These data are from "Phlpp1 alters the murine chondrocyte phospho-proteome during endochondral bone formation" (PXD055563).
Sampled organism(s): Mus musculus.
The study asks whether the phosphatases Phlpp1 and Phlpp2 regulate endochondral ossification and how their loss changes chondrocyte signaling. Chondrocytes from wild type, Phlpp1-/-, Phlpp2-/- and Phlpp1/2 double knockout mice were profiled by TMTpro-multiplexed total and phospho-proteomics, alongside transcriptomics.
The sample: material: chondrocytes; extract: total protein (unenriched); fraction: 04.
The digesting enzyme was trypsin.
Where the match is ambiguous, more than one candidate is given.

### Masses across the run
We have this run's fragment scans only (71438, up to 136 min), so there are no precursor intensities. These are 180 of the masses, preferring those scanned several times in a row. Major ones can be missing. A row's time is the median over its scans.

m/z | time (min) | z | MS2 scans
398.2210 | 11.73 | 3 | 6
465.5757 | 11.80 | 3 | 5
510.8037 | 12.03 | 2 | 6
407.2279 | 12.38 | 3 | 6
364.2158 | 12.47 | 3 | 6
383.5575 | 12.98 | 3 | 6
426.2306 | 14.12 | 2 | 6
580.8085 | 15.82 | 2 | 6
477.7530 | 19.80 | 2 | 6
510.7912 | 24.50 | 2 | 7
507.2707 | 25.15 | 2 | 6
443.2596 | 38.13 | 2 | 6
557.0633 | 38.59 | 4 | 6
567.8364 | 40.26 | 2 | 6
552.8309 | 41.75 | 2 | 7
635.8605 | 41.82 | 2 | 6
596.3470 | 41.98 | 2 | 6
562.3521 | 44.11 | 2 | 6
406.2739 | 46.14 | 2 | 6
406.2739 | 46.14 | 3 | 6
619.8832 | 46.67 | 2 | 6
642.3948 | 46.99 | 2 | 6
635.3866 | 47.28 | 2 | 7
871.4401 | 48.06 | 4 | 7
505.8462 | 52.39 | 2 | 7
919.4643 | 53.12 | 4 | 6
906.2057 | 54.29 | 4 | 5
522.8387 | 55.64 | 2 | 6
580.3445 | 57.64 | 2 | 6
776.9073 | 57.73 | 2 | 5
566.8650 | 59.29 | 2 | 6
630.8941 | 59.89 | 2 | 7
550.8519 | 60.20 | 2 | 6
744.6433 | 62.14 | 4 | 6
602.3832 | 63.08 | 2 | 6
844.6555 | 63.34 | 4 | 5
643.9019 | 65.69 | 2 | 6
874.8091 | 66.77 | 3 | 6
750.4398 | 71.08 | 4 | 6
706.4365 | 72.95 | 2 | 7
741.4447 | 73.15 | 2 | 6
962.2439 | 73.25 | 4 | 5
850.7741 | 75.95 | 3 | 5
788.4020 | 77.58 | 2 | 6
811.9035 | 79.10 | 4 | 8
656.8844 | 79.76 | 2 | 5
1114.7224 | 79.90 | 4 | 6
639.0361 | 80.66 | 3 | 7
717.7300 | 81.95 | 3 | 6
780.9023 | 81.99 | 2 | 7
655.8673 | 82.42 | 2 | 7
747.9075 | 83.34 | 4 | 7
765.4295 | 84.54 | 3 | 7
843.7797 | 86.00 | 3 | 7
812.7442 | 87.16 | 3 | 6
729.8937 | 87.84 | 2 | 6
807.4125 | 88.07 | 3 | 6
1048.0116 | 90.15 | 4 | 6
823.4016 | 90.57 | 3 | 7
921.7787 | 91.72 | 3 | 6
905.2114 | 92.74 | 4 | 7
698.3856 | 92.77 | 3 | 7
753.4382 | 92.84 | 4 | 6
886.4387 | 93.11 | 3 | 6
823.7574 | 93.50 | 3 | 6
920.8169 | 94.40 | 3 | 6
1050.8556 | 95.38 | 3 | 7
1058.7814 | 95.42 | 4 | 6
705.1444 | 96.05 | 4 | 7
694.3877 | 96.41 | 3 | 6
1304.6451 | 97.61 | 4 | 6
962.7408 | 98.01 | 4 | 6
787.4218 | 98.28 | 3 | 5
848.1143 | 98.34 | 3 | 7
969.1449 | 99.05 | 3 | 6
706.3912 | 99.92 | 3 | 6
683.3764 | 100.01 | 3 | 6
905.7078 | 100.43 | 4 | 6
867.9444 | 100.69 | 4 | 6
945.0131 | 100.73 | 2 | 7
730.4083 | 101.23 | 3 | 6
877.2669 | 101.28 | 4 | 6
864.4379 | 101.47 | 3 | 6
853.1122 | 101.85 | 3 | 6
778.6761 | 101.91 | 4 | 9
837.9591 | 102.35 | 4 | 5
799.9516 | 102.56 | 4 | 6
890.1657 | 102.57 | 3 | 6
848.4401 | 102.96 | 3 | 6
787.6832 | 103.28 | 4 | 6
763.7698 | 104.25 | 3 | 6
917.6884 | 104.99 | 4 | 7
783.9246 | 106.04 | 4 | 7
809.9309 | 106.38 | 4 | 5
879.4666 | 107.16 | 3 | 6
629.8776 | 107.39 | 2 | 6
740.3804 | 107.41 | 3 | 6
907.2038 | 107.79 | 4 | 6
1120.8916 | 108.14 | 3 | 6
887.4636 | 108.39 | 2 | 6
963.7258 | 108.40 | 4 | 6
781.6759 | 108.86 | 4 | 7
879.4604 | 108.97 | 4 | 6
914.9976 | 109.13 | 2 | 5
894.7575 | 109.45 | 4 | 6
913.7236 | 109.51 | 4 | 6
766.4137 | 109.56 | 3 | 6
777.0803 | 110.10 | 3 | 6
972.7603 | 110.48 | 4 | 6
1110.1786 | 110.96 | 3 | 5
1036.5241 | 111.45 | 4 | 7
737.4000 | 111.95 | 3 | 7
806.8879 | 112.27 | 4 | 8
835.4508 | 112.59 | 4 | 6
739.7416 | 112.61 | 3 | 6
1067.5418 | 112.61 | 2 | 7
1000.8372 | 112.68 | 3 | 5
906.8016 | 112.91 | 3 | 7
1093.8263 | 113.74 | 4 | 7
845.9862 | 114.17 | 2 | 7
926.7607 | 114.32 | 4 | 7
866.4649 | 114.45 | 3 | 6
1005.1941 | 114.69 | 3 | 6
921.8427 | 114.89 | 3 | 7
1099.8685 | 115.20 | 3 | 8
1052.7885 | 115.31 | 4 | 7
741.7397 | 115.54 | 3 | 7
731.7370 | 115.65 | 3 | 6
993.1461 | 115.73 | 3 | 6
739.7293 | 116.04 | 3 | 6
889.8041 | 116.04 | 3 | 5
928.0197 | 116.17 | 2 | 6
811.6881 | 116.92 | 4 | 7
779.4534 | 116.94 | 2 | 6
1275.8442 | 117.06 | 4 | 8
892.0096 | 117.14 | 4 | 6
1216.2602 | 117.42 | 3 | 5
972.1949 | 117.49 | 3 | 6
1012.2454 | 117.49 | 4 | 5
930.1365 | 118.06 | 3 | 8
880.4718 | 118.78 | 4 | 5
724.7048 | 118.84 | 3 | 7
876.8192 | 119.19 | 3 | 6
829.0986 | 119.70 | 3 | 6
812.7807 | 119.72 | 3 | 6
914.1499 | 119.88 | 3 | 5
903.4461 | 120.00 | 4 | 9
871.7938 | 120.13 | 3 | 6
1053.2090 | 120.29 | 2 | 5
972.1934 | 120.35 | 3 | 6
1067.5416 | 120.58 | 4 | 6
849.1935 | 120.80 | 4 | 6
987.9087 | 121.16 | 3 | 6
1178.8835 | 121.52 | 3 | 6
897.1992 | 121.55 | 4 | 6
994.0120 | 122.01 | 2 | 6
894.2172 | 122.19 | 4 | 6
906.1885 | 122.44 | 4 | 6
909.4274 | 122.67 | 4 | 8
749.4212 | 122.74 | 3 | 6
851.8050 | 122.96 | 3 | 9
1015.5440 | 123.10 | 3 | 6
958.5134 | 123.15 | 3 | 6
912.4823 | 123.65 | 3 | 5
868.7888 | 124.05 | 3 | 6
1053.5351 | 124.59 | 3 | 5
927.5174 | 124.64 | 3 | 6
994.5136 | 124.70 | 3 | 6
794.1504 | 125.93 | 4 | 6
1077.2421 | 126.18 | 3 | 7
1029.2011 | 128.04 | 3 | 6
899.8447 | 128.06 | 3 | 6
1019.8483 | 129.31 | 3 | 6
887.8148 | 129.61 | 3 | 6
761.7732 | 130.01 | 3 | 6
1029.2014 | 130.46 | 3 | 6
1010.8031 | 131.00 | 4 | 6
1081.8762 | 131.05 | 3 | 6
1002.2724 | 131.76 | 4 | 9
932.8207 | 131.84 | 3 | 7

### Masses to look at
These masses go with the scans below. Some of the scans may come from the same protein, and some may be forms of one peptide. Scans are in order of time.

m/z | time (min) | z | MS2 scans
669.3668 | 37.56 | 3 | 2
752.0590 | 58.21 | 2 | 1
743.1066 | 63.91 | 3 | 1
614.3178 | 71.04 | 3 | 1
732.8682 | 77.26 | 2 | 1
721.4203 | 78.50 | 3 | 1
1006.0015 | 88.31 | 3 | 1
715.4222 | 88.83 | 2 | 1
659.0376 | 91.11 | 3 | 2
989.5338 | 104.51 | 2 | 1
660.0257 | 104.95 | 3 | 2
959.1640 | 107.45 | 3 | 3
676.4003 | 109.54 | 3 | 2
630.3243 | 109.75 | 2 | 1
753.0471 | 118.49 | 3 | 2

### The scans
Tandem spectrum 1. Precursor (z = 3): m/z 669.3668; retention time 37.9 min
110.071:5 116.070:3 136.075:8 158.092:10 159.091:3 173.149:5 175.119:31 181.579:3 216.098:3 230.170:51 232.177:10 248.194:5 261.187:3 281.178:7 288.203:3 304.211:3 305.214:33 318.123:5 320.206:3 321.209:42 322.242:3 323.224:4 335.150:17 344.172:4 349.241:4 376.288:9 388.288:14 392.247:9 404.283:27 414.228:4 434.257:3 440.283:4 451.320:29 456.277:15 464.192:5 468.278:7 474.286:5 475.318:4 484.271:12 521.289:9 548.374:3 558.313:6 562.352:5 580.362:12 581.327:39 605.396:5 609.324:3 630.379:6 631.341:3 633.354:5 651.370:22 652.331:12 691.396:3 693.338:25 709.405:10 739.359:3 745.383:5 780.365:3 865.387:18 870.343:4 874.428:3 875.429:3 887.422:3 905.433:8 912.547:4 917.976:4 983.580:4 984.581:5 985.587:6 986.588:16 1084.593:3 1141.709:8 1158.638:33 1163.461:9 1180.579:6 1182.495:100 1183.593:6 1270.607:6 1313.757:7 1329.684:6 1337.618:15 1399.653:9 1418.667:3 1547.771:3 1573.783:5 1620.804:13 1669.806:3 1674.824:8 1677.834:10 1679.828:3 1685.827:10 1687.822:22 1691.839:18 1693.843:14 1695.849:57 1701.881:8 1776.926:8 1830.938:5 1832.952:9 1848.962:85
Peak identities:
mz,ion
451.320,y1
580.362,y2
709.405,y3
1141.709,y4
1313.757,y6
392.247,b1
521.289,b2
693.338,b4
865.387,b6
562.352,y2-H2O
691.396,y3-H2O
305.214,whole tag
Top candidate: [TMTpro]-SEGDGDK[TMTpro]EEK[TMTpro] - fairly high
Apparently also in the isolation window: [TMTpro]-YYNEEC[Carbamidomethyl]R (2+, m/z 669.31): y1 175.119, y2 335.150, y3 464.192, b2 631.341, b3 745.383, y6 870.343, b4 874.428

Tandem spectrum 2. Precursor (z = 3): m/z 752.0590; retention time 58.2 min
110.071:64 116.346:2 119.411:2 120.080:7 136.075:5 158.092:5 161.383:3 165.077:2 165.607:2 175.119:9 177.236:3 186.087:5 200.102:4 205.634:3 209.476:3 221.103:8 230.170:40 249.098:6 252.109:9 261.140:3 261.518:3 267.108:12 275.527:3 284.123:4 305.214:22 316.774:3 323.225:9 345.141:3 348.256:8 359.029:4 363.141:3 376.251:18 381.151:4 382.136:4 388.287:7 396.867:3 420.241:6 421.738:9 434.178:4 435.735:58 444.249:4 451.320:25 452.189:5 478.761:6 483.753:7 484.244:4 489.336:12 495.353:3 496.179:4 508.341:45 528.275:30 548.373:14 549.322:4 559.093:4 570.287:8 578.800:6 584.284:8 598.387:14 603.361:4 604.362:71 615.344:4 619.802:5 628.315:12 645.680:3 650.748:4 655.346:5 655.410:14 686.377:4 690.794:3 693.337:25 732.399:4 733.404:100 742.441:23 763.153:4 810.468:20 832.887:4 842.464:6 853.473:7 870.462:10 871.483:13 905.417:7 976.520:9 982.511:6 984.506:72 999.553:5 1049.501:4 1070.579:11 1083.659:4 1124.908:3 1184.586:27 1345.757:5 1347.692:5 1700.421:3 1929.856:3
Peak identities:
mz,ion
451.320,y1
508.341,y2
655.410,y3
742.441,y4
871.483,y5
1070.579,y7
376.251,b1
489.336,b2
604.362,b3
733.404,b4
870.462,b5
435.735,b5++
984.506,b6
528.275,b7++
1184.586,b8
628.315,b9++
853.473,y5-H2O
982.511,y6-NH3
483.753,b6-H2O++
484.244,b6-NH3++
584.284,b8-NH3++
619.802,b9-NH3++
348.256,a1
842.464,a5
158.092,NA-CO internal
186.087,NA internal
200.102,AQ internal
249.098,EH-H2O internal
252.109,HN internal
267.108,EH internal
345.141,QES internal
363.141,EHN-H2O internal
381.151,EHN internal
382.136,DEH internal
452.189,EHNA internal
496.179,DEHN internal
110.071,immonium H
120.080,immonium F
305.214,whole tag
Top candidate: [TMTpro]-AIDEHNAEAQESFGK[TMTpro] - high

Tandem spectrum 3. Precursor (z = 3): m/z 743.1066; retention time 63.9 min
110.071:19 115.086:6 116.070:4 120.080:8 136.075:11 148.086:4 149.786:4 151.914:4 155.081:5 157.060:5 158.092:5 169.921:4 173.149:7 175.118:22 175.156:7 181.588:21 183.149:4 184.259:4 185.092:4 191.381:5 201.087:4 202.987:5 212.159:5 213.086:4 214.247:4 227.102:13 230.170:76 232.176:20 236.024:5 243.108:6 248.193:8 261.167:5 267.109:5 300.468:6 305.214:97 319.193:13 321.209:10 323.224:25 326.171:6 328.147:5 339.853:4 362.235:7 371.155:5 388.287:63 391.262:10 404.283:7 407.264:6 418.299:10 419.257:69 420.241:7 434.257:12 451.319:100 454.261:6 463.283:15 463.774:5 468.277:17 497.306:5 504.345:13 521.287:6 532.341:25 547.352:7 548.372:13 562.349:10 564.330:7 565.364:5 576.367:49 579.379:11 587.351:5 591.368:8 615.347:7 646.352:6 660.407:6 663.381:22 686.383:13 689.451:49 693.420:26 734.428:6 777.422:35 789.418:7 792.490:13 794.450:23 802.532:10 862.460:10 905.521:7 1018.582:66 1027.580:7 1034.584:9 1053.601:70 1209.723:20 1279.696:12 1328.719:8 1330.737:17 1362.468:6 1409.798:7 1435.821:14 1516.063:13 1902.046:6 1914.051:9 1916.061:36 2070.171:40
Peak identities:
mz,ion
451.319,y1
579.379,y2
693.420,y3
792.490,y4
1018.582,y6
419.257,b1
532.341,b2
663.381,b3
777.422,b4
1209.723,b5
1435.821,b7
562.349,y2-NH3
646.352,b3-NH3
391.262,a1
504.345,a2
326.171,PEV internal
305.214,whole tag
Top candidate: [TMTpro]-NIMNK[TMTpro]PEVNQK[TMTpro] - high

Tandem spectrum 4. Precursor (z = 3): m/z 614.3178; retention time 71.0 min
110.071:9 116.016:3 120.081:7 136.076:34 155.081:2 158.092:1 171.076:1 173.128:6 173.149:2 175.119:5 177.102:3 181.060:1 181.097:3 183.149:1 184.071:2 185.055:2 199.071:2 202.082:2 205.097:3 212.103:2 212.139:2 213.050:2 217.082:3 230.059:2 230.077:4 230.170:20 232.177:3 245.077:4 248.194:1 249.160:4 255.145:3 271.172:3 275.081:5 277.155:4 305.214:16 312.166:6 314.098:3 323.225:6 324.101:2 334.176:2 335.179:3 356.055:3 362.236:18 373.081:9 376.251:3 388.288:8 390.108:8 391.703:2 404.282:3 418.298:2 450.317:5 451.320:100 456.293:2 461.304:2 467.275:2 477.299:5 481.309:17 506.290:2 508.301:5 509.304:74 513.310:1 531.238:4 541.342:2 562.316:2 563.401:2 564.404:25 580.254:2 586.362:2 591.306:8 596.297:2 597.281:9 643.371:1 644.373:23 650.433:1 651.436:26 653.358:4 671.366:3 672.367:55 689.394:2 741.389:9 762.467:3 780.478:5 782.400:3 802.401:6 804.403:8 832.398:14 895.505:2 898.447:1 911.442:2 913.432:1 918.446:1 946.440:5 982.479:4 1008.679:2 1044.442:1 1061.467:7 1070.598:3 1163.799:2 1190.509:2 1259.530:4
Peak identities:
mz,ion
451.320,y1
564.404,y2
651.436,y3
780.478,y4
895.505,y5
362.236,b1
509.304,b2
672.367,b3
832.398,b4
946.440,b5
1061.467,b6
1190.509,b7
762.467,y4-H2O
1044.442,b6-NH3
1259.530,b8-H2O
481.309,a2
644.373,a3
804.403,a4
918.446,a5
199.071,ES-H2O internal
202.082,ND-CO internal
217.082,ES internal
230.077,ND internal
245.077,DE internal
275.081,C[Carbamidomethyl]N internal
324.101,YC[Carbamidomethyl] internal
390.108,C[Carbamidomethyl]ND internal
120.081,immonium F
136.076,immonium Y
305.214,whole tag
Top candidate: [TMTpro]-GFYC[Carbamidomethyl]NDESIK[TMTpro] - high

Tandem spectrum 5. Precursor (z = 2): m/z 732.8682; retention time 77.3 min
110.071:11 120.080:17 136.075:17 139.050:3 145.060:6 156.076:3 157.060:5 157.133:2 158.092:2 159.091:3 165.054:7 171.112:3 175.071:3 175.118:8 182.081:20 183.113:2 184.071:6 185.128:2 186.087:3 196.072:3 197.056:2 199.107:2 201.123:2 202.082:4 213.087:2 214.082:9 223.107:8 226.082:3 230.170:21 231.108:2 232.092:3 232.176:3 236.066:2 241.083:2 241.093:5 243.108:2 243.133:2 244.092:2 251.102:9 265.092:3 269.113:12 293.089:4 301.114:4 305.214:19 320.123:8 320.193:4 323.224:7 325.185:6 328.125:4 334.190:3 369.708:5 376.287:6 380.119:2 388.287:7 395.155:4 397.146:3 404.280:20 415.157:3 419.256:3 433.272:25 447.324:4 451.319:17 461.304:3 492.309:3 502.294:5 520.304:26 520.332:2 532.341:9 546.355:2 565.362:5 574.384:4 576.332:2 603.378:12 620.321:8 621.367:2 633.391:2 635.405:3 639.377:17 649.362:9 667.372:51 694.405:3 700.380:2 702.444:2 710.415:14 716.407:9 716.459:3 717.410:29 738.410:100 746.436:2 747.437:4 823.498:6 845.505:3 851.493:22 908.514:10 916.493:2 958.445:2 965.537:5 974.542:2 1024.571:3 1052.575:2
Peak identities:
mz,ion
182.081,y1
269.113,y2
433.272,b1
520.304,b2
667.372,b3
738.410,b4
851.493,b5
908.514,b6
965.537,b7
1052.575,b8
251.102,y2-H2O
395.155,y4-H2O
502.294,b2-H2O
649.362,b3-H2O
492.309,a2
639.377,a3
710.415,a4
823.498,a5
1024.571,a8
145.060,GS internal
157.060,SS-H2O internal
157.133,AI-CO internal
171.112,IG internal
175.071,SS internal
184.071,GGS-H2O internal
185.128,AI internal
202.082,GGS internal
214.082,SGS-H2O internal
232.092,SGS internal
120.080,immonium F
136.075,immonium Y
305.214,whole tag
Top candidate: [TMTpro]-QSFAIGGSGSSY - high

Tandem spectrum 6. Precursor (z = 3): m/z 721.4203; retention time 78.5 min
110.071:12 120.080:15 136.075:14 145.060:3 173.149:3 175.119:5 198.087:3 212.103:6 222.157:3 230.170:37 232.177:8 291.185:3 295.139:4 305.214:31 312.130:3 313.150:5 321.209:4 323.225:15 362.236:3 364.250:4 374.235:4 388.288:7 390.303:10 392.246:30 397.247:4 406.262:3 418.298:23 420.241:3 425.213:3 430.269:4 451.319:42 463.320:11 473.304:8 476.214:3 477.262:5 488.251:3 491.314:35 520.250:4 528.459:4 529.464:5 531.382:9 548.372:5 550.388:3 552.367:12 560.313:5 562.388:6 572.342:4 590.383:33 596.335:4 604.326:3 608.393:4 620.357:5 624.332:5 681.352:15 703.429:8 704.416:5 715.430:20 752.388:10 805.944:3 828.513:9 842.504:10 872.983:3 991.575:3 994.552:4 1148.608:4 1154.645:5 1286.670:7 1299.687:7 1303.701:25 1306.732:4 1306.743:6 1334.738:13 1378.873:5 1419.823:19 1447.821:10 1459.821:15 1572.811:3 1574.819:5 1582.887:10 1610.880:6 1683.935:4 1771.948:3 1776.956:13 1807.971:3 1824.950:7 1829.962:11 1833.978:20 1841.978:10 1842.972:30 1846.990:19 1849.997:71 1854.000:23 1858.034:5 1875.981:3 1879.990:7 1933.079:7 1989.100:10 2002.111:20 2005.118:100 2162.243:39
Peak identities:
mz,ion
451.319,y1
552.367,y2
715.430,y3
828.513,y4
991.575,y5
1459.821,y9
872.983,y12++
418.298,b1
531.382,b2
703.429,b4
430.269,b5++
1334.738,b9
1447.821,b10
1610.880,b11
805.944,b11++
842.504,b5-NH3
1154.645,b8-NH3
390.303,a1
1306.743,a9
1419.823,a10
1582.887,a11
2162.243,p
295.139,PNT-H2O internal
313.150,PNT internal
476.214,PNTY internal
136.075,immonium Y
305.214,whole tag
Top candidate: [TMTpro]-LIGDRPNTYIYTK[TMTpro] - high

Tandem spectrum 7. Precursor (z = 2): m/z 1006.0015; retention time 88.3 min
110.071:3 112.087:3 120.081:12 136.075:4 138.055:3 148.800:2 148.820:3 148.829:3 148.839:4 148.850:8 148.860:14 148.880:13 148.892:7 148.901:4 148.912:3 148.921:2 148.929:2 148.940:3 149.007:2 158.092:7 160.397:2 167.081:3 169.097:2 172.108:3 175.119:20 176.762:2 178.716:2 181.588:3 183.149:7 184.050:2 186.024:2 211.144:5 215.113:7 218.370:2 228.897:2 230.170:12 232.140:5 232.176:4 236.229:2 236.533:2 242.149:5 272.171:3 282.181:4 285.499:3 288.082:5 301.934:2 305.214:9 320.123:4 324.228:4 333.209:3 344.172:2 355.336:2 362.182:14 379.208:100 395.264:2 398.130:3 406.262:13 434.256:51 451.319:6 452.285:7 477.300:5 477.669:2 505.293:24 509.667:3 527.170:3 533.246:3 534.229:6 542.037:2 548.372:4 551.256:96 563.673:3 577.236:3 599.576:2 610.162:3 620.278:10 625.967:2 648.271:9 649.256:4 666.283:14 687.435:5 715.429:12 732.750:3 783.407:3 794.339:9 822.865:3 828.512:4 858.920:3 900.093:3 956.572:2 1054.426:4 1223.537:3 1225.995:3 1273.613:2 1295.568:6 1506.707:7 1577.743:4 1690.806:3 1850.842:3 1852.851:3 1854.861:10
Peak identities:
mz,ion
175.119,y1
232.140,y2
379.208,y3
551.256,y5
666.283,y6
794.339,y7
1054.426,y9
1295.568,y11
434.256,b1
505.293,b2
715.429,b4
828.512,b5
956.572,b6
158.092,y1-NH3
215.113,y2-NH3
362.182,y3-NH3
533.246,y5-H2O
534.229,y5-NH3
648.271,y6-H2O
649.256,y6-NH3
406.262,a1
477.300,a2
687.435,a4
169.097,AP internal
183.149,PI-CO internal
211.144,PI internal
242.149,LQ internal
282.181,API internal
288.082,N[Deamidated]GD internal
320.123,GDF internal
324.228,PIL internal
395.264,APIL internal
452.285,PILQ internal
112.087,immonium R-NH3
120.081,immonium F
305.214,whole tag
Top candidate: [TMTpro]-EAPILQMEQN[Deamidated]GDFGR with an M+1 precursor - fairly high

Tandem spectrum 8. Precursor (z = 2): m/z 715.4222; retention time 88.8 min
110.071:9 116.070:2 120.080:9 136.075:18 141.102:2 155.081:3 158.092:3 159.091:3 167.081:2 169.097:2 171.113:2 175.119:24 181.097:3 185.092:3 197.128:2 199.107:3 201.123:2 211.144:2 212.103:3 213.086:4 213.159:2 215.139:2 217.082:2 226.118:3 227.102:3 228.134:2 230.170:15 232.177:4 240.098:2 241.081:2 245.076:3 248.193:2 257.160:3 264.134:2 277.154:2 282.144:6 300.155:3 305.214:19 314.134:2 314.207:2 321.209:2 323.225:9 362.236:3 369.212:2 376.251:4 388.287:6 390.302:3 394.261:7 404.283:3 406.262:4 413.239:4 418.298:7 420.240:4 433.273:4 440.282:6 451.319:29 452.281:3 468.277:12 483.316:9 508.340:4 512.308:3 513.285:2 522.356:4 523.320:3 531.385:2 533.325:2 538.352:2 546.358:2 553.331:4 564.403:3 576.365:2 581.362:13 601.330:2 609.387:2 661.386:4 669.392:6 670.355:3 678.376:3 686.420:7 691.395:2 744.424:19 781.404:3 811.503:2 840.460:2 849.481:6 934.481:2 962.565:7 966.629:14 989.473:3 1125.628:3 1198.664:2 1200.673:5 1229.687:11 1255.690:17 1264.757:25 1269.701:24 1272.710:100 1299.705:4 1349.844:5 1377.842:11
Peak identities:
mz,ion
175.119,y1
686.420,y6
849.481,y7
962.565,y8
468.277,b1
581.362,b2
744.424,b3
158.092,y1-NH3
257.160,y2-NH3
669.392,y6-NH3
440.282,a1
136.075,immonium Y
305.214,whole tag
Top candidate: [TMTpro]-YLYPTTLVR - fairly high

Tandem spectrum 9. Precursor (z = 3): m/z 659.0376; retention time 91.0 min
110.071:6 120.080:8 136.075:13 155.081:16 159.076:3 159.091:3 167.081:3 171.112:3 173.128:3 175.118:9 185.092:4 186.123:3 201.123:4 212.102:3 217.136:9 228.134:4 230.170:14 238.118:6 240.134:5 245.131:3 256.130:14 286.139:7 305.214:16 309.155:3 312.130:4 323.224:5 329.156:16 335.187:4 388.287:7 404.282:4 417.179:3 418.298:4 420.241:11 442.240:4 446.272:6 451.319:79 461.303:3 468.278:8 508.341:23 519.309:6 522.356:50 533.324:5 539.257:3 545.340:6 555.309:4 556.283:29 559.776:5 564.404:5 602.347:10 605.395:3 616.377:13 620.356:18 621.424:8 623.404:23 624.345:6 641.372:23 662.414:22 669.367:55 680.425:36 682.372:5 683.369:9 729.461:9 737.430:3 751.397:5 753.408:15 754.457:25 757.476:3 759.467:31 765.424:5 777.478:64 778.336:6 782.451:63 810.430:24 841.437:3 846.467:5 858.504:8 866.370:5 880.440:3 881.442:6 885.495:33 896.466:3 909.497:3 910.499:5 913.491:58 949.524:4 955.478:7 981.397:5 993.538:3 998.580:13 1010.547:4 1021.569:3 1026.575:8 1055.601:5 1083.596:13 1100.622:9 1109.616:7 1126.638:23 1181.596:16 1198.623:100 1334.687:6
Peak identities:
mz,ion
451.319,y1
522.356,y2
623.404,y3
680.425,y4
777.478,y5
949.524,y7
329.156,b3
442.240,b4
556.283,b5
669.367,b6
335.187,b6++
782.451,b7
913.491,b8
1026.575,b9
1083.596,b10
1198.623,b11
605.395,y3-H2O
662.414,y4-H2O
759.467,y5-H2O
312.130,b3-NH3
539.257,b5-NH3
765.424,b7-NH3
896.466,b8-NH3
1181.596,b11-NH3
1334.687,b13-H2O
641.372,a6
754.457,a7
885.495,a8
998.580,a9
1055.601,a10
155.081,PG internal
159.076,GT internal
171.112,LG internal
217.136,LM-CO internal
228.134,IN internal
238.118,PGT-H2O internal
245.131,LM internal
256.130,PGT internal
286.139,GDI internal
417.179,MLGD internal
305.214,whole tag
Top candidate: RGDINLLMLGDPGTAK[TMTpro] - high

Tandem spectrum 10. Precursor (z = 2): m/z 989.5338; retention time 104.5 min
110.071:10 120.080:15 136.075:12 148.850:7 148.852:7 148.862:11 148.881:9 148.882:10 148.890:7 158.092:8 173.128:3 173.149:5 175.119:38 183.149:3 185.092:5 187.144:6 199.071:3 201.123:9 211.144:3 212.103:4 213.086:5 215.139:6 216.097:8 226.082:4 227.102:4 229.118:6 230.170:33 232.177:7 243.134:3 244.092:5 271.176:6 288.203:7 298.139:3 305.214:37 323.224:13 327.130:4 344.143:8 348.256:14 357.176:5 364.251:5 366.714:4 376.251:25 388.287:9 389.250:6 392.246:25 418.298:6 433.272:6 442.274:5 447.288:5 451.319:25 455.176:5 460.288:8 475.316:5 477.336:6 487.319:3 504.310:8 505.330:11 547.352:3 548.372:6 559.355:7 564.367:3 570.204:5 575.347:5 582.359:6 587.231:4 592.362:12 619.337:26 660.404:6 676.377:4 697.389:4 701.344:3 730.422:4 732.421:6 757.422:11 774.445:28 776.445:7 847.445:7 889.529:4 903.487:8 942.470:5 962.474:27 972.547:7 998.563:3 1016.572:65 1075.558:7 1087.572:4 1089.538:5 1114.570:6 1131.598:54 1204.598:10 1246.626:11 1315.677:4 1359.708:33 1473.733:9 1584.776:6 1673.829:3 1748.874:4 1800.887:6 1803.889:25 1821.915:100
Peak identities:
mz,ion
451.319,y1
582.359,y2
697.389,y3
942.470,y6
1089.538,y7
1473.733,y11
392.246,b1
505.330,b2
592.362,b3
776.445,b5
889.529,b6
487.319,b2-H2O
364.251,a1
477.336,a2
564.367,a3
120.080,immonium F
305.214,whole tag
Top candidate: [TMTpro]-SISPSIFGGMDMK[TMTpro] - fairly high
Apparently also in the isolation window: [TMTpro]-AQDLDDLENTVATLR (2+, m/z 989.52): y1 175.119, y2 288.203, y3 389.250, y4 460.288, b2 504.310, y5 559.355, b3 619.337, y6 660.404, b4 732.421, y7 774.445, b5 847.445, y8 903.487, b6 962.474, y9 1016.572, b7 1075.558, y10 1131.598, b8 1204.598, y11 1246.626, y12 1359.708

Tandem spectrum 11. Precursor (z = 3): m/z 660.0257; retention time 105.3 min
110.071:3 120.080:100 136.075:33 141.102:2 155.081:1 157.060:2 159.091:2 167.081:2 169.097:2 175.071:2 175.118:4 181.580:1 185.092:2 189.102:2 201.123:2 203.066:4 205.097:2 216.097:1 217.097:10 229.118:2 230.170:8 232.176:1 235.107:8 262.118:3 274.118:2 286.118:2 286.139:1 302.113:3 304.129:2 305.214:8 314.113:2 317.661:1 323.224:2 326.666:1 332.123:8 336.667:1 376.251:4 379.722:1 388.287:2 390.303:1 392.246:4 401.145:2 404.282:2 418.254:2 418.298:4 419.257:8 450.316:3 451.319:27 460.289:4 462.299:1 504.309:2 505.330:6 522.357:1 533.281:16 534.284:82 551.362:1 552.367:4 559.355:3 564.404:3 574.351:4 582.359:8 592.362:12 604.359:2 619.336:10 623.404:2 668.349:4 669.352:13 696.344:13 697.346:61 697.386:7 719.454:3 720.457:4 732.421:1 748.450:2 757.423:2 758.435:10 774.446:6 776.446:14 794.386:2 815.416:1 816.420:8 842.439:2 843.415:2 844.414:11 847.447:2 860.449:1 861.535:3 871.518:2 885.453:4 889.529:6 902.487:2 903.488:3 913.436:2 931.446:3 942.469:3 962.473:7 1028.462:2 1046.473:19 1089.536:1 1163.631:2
Same neutral mass as scan 10, at another charge. Shared peaks include scan 10's b3, b5, b6, y1, y2, y3, y6 and y7.
Peak identities:
mz,ion
451.319,y1
582.359,y2
697.386,y3
885.453,y5
942.469,y6
1089.536,y7
392.246,b1
505.330,b2
592.362,b3
776.446,b5
889.529,b6
574.351,b3-H2O
758.435,b5-H2O
871.518,b6-H2O
748.450,a5
861.535,a6
262.118,FGG internal
120.080,immonium F
305.214,whole tag
Top candidate: [TMTpro]-SISPSIFGGMDMK[TMTpro] - high

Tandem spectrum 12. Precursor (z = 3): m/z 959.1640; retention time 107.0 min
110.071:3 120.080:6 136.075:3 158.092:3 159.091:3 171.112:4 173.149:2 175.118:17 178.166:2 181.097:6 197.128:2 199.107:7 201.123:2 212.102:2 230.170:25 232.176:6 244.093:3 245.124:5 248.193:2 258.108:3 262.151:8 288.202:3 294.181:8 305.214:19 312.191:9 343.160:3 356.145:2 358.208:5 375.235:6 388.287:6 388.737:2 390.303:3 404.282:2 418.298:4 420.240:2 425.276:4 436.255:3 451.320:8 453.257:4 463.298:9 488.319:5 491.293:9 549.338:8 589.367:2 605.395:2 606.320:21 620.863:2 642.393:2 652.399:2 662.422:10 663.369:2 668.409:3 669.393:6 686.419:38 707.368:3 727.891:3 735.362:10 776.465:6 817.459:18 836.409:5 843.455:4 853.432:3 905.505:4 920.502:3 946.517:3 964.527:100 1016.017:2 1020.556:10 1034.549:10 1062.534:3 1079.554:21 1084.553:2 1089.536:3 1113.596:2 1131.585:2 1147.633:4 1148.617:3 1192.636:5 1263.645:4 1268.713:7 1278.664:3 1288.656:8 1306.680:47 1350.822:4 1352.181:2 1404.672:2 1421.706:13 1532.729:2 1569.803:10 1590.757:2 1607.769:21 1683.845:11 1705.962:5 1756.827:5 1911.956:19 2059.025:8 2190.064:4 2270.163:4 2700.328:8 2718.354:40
Peak identities:
mz,ion
175.118,y1
262.151,y2
375.235,y3
488.319,y4
589.367,y5
686.419,y6
817.459,y7
964.527,y8
1079.554,y9
1192.636,y10
1306.680,y11
1421.706,y12
1607.769,y14
2270.163,y17
491.293,b1
606.320,b2
735.362,b3
836.409,b4
1268.713,b5
663.369,b6++
727.891,b7++
1569.803,b8
1683.845,b9
1911.956,b11
2059.025,b12
2190.064,b13
158.092,y1-NH3
245.124,y2-NH3
358.208,y3-NH3
668.409,y6-H2O
669.393,y6-NH3
946.517,y8-H2O
1062.534,y9-NH3
1404.672,y12-NH3
1532.729,y13-H2O
1590.757,y14-NH3
463.298,a1
707.368,a3
171.112,PT-CO internal
181.097,PT-H2O internal
199.107,PT internal
201.123,LS internal
294.181,PTI-H2O internal
312.191,PTI internal
343.160,DNI internal
425.276,PTIL internal
120.080,immonium F
159.091,immonium W
305.214,whole tag
Top candidate: [TMTpro]-WDETK[TMTpro]GEDNIDFMPTILSR - high

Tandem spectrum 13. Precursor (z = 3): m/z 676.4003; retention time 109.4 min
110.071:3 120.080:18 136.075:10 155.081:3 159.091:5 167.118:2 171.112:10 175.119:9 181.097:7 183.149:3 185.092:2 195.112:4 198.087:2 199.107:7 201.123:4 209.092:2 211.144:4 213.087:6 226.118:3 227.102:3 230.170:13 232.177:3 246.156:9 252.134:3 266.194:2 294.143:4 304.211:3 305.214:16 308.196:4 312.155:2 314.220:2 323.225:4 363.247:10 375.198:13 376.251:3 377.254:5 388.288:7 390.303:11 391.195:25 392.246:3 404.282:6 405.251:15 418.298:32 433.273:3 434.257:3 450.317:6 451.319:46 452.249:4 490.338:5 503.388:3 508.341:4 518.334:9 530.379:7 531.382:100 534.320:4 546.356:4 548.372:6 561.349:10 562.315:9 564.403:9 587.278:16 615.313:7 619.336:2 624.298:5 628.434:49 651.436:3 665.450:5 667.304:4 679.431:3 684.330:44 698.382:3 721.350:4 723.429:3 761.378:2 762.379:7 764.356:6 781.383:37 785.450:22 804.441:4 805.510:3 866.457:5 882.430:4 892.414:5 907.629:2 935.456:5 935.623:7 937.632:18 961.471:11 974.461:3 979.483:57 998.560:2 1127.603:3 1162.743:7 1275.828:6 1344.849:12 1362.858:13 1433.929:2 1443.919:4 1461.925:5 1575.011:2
Peak identities:
mz,ion
175.119,y1
246.156,y2
375.198,y3
587.278,y5
294.143,y5++
684.330,y6
781.383,y7
391.195,y7++
882.430,y8
979.483,y9
418.298,b1
531.382,b2
628.434,b3
935.623,b6
667.304,y6-NH3
764.356,y7-NH3
961.471,y9-H2O
390.303,a1
503.388,a2
907.629,a6
167.118,PP-CO internal
171.112,PT-CO internal
181.097,PT-H2O internal
183.149,LP-CO internal
185.092,PD-CO internal
195.112,PP internal
199.107,PT internal
211.144,LP internal
213.087,PD internal
308.196,LPP internal
405.251,LPPP internal
518.334,PPPLI internal
305.214,whole tag
Top candidate: [TMTpro]-ILPPPLIPTPPPDEAR - high

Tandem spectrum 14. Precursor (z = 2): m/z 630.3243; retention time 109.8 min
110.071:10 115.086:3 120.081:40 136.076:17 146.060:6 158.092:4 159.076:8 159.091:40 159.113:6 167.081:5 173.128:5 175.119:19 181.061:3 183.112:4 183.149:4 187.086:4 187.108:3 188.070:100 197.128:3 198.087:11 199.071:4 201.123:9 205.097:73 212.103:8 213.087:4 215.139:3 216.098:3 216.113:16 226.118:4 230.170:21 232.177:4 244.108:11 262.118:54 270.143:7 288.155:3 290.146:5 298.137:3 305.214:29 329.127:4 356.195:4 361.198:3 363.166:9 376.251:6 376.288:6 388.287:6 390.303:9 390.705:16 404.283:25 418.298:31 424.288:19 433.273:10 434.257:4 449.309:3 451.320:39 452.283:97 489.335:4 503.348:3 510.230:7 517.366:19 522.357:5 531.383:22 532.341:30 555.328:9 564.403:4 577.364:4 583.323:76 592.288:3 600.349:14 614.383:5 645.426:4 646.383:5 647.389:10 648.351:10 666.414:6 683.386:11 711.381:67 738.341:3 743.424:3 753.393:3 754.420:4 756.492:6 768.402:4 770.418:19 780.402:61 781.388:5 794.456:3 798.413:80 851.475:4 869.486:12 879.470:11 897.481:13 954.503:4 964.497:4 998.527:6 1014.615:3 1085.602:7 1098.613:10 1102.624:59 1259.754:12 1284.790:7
Peak identities: none
Top candidate: unassigned

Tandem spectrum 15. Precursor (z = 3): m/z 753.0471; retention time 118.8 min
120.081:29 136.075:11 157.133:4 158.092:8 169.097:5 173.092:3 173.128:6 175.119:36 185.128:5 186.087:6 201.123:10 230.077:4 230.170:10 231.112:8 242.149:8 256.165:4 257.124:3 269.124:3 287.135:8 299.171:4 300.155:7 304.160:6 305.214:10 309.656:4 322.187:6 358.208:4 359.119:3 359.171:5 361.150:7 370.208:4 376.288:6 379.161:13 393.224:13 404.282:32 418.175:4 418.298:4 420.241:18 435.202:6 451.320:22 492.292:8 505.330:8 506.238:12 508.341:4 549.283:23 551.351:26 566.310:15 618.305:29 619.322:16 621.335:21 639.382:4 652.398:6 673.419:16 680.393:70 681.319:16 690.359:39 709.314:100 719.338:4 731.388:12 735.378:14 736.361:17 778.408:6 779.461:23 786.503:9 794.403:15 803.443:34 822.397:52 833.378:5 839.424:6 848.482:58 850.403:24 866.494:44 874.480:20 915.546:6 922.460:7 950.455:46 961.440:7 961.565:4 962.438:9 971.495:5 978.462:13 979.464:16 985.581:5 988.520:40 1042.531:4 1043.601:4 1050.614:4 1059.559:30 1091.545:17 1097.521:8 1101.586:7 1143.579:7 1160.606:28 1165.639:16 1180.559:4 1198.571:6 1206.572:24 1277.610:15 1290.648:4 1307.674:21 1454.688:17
Peak identities:
mz,ion
175.119,y1
304.160,y2
435.202,y3
506.238,y4
619.322,y5
690.359,y6
803.443,y7
874.480,y8
988.520,y9
1059.559,y10
1160.606,y11
1307.674,y12
420.241,b1
549.283,b2
709.314,b3
822.397,b4
950.455,b5
1097.521,b6
1198.571,b7
1454.688,b10
158.092,y1-NH3
287.135,y2-NH3
418.175,y3-NH3
393.224,y7-H2O++
971.495,y9-NH3
1042.531,y10-NH3
1143.579,y11-NH3
1290.648,y12-NH3
1180.559,b7-H2O
681.319,a3
794.403,a4
922.460,a5
157.133,AL-CO internal
173.092,TA internal
185.128,AL internal
186.087,AN internal
242.149,LQ internal
256.165,ALA internal
257.124,ANA internal
299.171,NAL internal
370.208,ANAL internal
120.081,immonium F
305.214,whole tag
Top candidate: [TMTpro]-DEC[Carbamidomethyl]LQFTANALALAMER - high
Apparently also in the isolation window: [TMTpro]-VFEVSLADLQNDEVAFR (3+, m/z 752.73): y2 322.187, y4 492.292, b2 551.351, y5 621.335, b3 680.393, y6 736.361, b4 779.461, y7 850.403, b5 866.494, y8 978.462, b7 1050.614, y9 1091.545, b8 1165.639, y10 1206.572, y11 1277.610

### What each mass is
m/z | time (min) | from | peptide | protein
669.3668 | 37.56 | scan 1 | [TMTpro]-SEGDGDK[TMTpro]EEK[TMTpro] | Srrt
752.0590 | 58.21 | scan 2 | [TMTpro]-AIDEHNAEAQESFGK[TMTpro] | Kif11
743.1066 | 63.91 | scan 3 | [TMTpro]-NIMNK[TMTpro]PEVNQK[TMTpro] | Kif11
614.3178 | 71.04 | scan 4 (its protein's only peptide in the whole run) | [TMTpro]-GFYC[Carbamidomethyl]NDESIK[TMTpro] | Plpp3 (rests on one peptide)
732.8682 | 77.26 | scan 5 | [TMTpro]-QSFAIGGSGSSY | Psmb6
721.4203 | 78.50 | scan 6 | [TMTpro]-LIGDRPNTYIYTK[TMTpro] | Far1
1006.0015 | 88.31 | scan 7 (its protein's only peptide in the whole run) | [TMTpro]-EAPILQMEQN[Deamidated]GDFGR with an M+1 precursor | Larp4 (rests on one peptide)
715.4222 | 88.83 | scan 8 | [TMTpro]-YLYPTTLVR | Kif11
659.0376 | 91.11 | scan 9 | RGDINLLMLGDPGTAK[TMTpro] | Mcm5
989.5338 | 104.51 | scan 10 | [TMTpro]-SISPSIFGGMDMK[TMTpro] | Mcm5
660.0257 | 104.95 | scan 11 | [TMTpro]-SISPSIFGGMDMK[TMTpro] | Mcm5
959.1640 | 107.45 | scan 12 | [TMTpro]-WDETK[TMTpro]GEDNIDFMPTILSR | Mcm5
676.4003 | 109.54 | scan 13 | [TMTpro]-ILPPPLIPTPPPDEAR | Snx15
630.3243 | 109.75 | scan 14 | unknown | -
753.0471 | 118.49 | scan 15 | [TMTpro]-DEC[Carbamidomethyl]LQFTANALALAMER | Psmb6

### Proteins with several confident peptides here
- Scans 2, 3 and 8: 3 peptides of Kinesin-like protein KIF11 (Kif11, Q6P9P6). These scans cover residues 357-367, 521-535 and 931-939 of its 1052 residues.
- Scans 5 and 15: 2 peptides of Proteasome subunit beta type-6 (Psmb6, Q60692). These scans cover residues 156-167 and 183-199 of its 238 residues.
- Scans 9, 10, 11 and 12: 3 peptides of DNA replication licensing factor MCM5 (Mcm5, P49718). These scans cover residues 338-350, 372-387 and 495-513 of its 734 residues.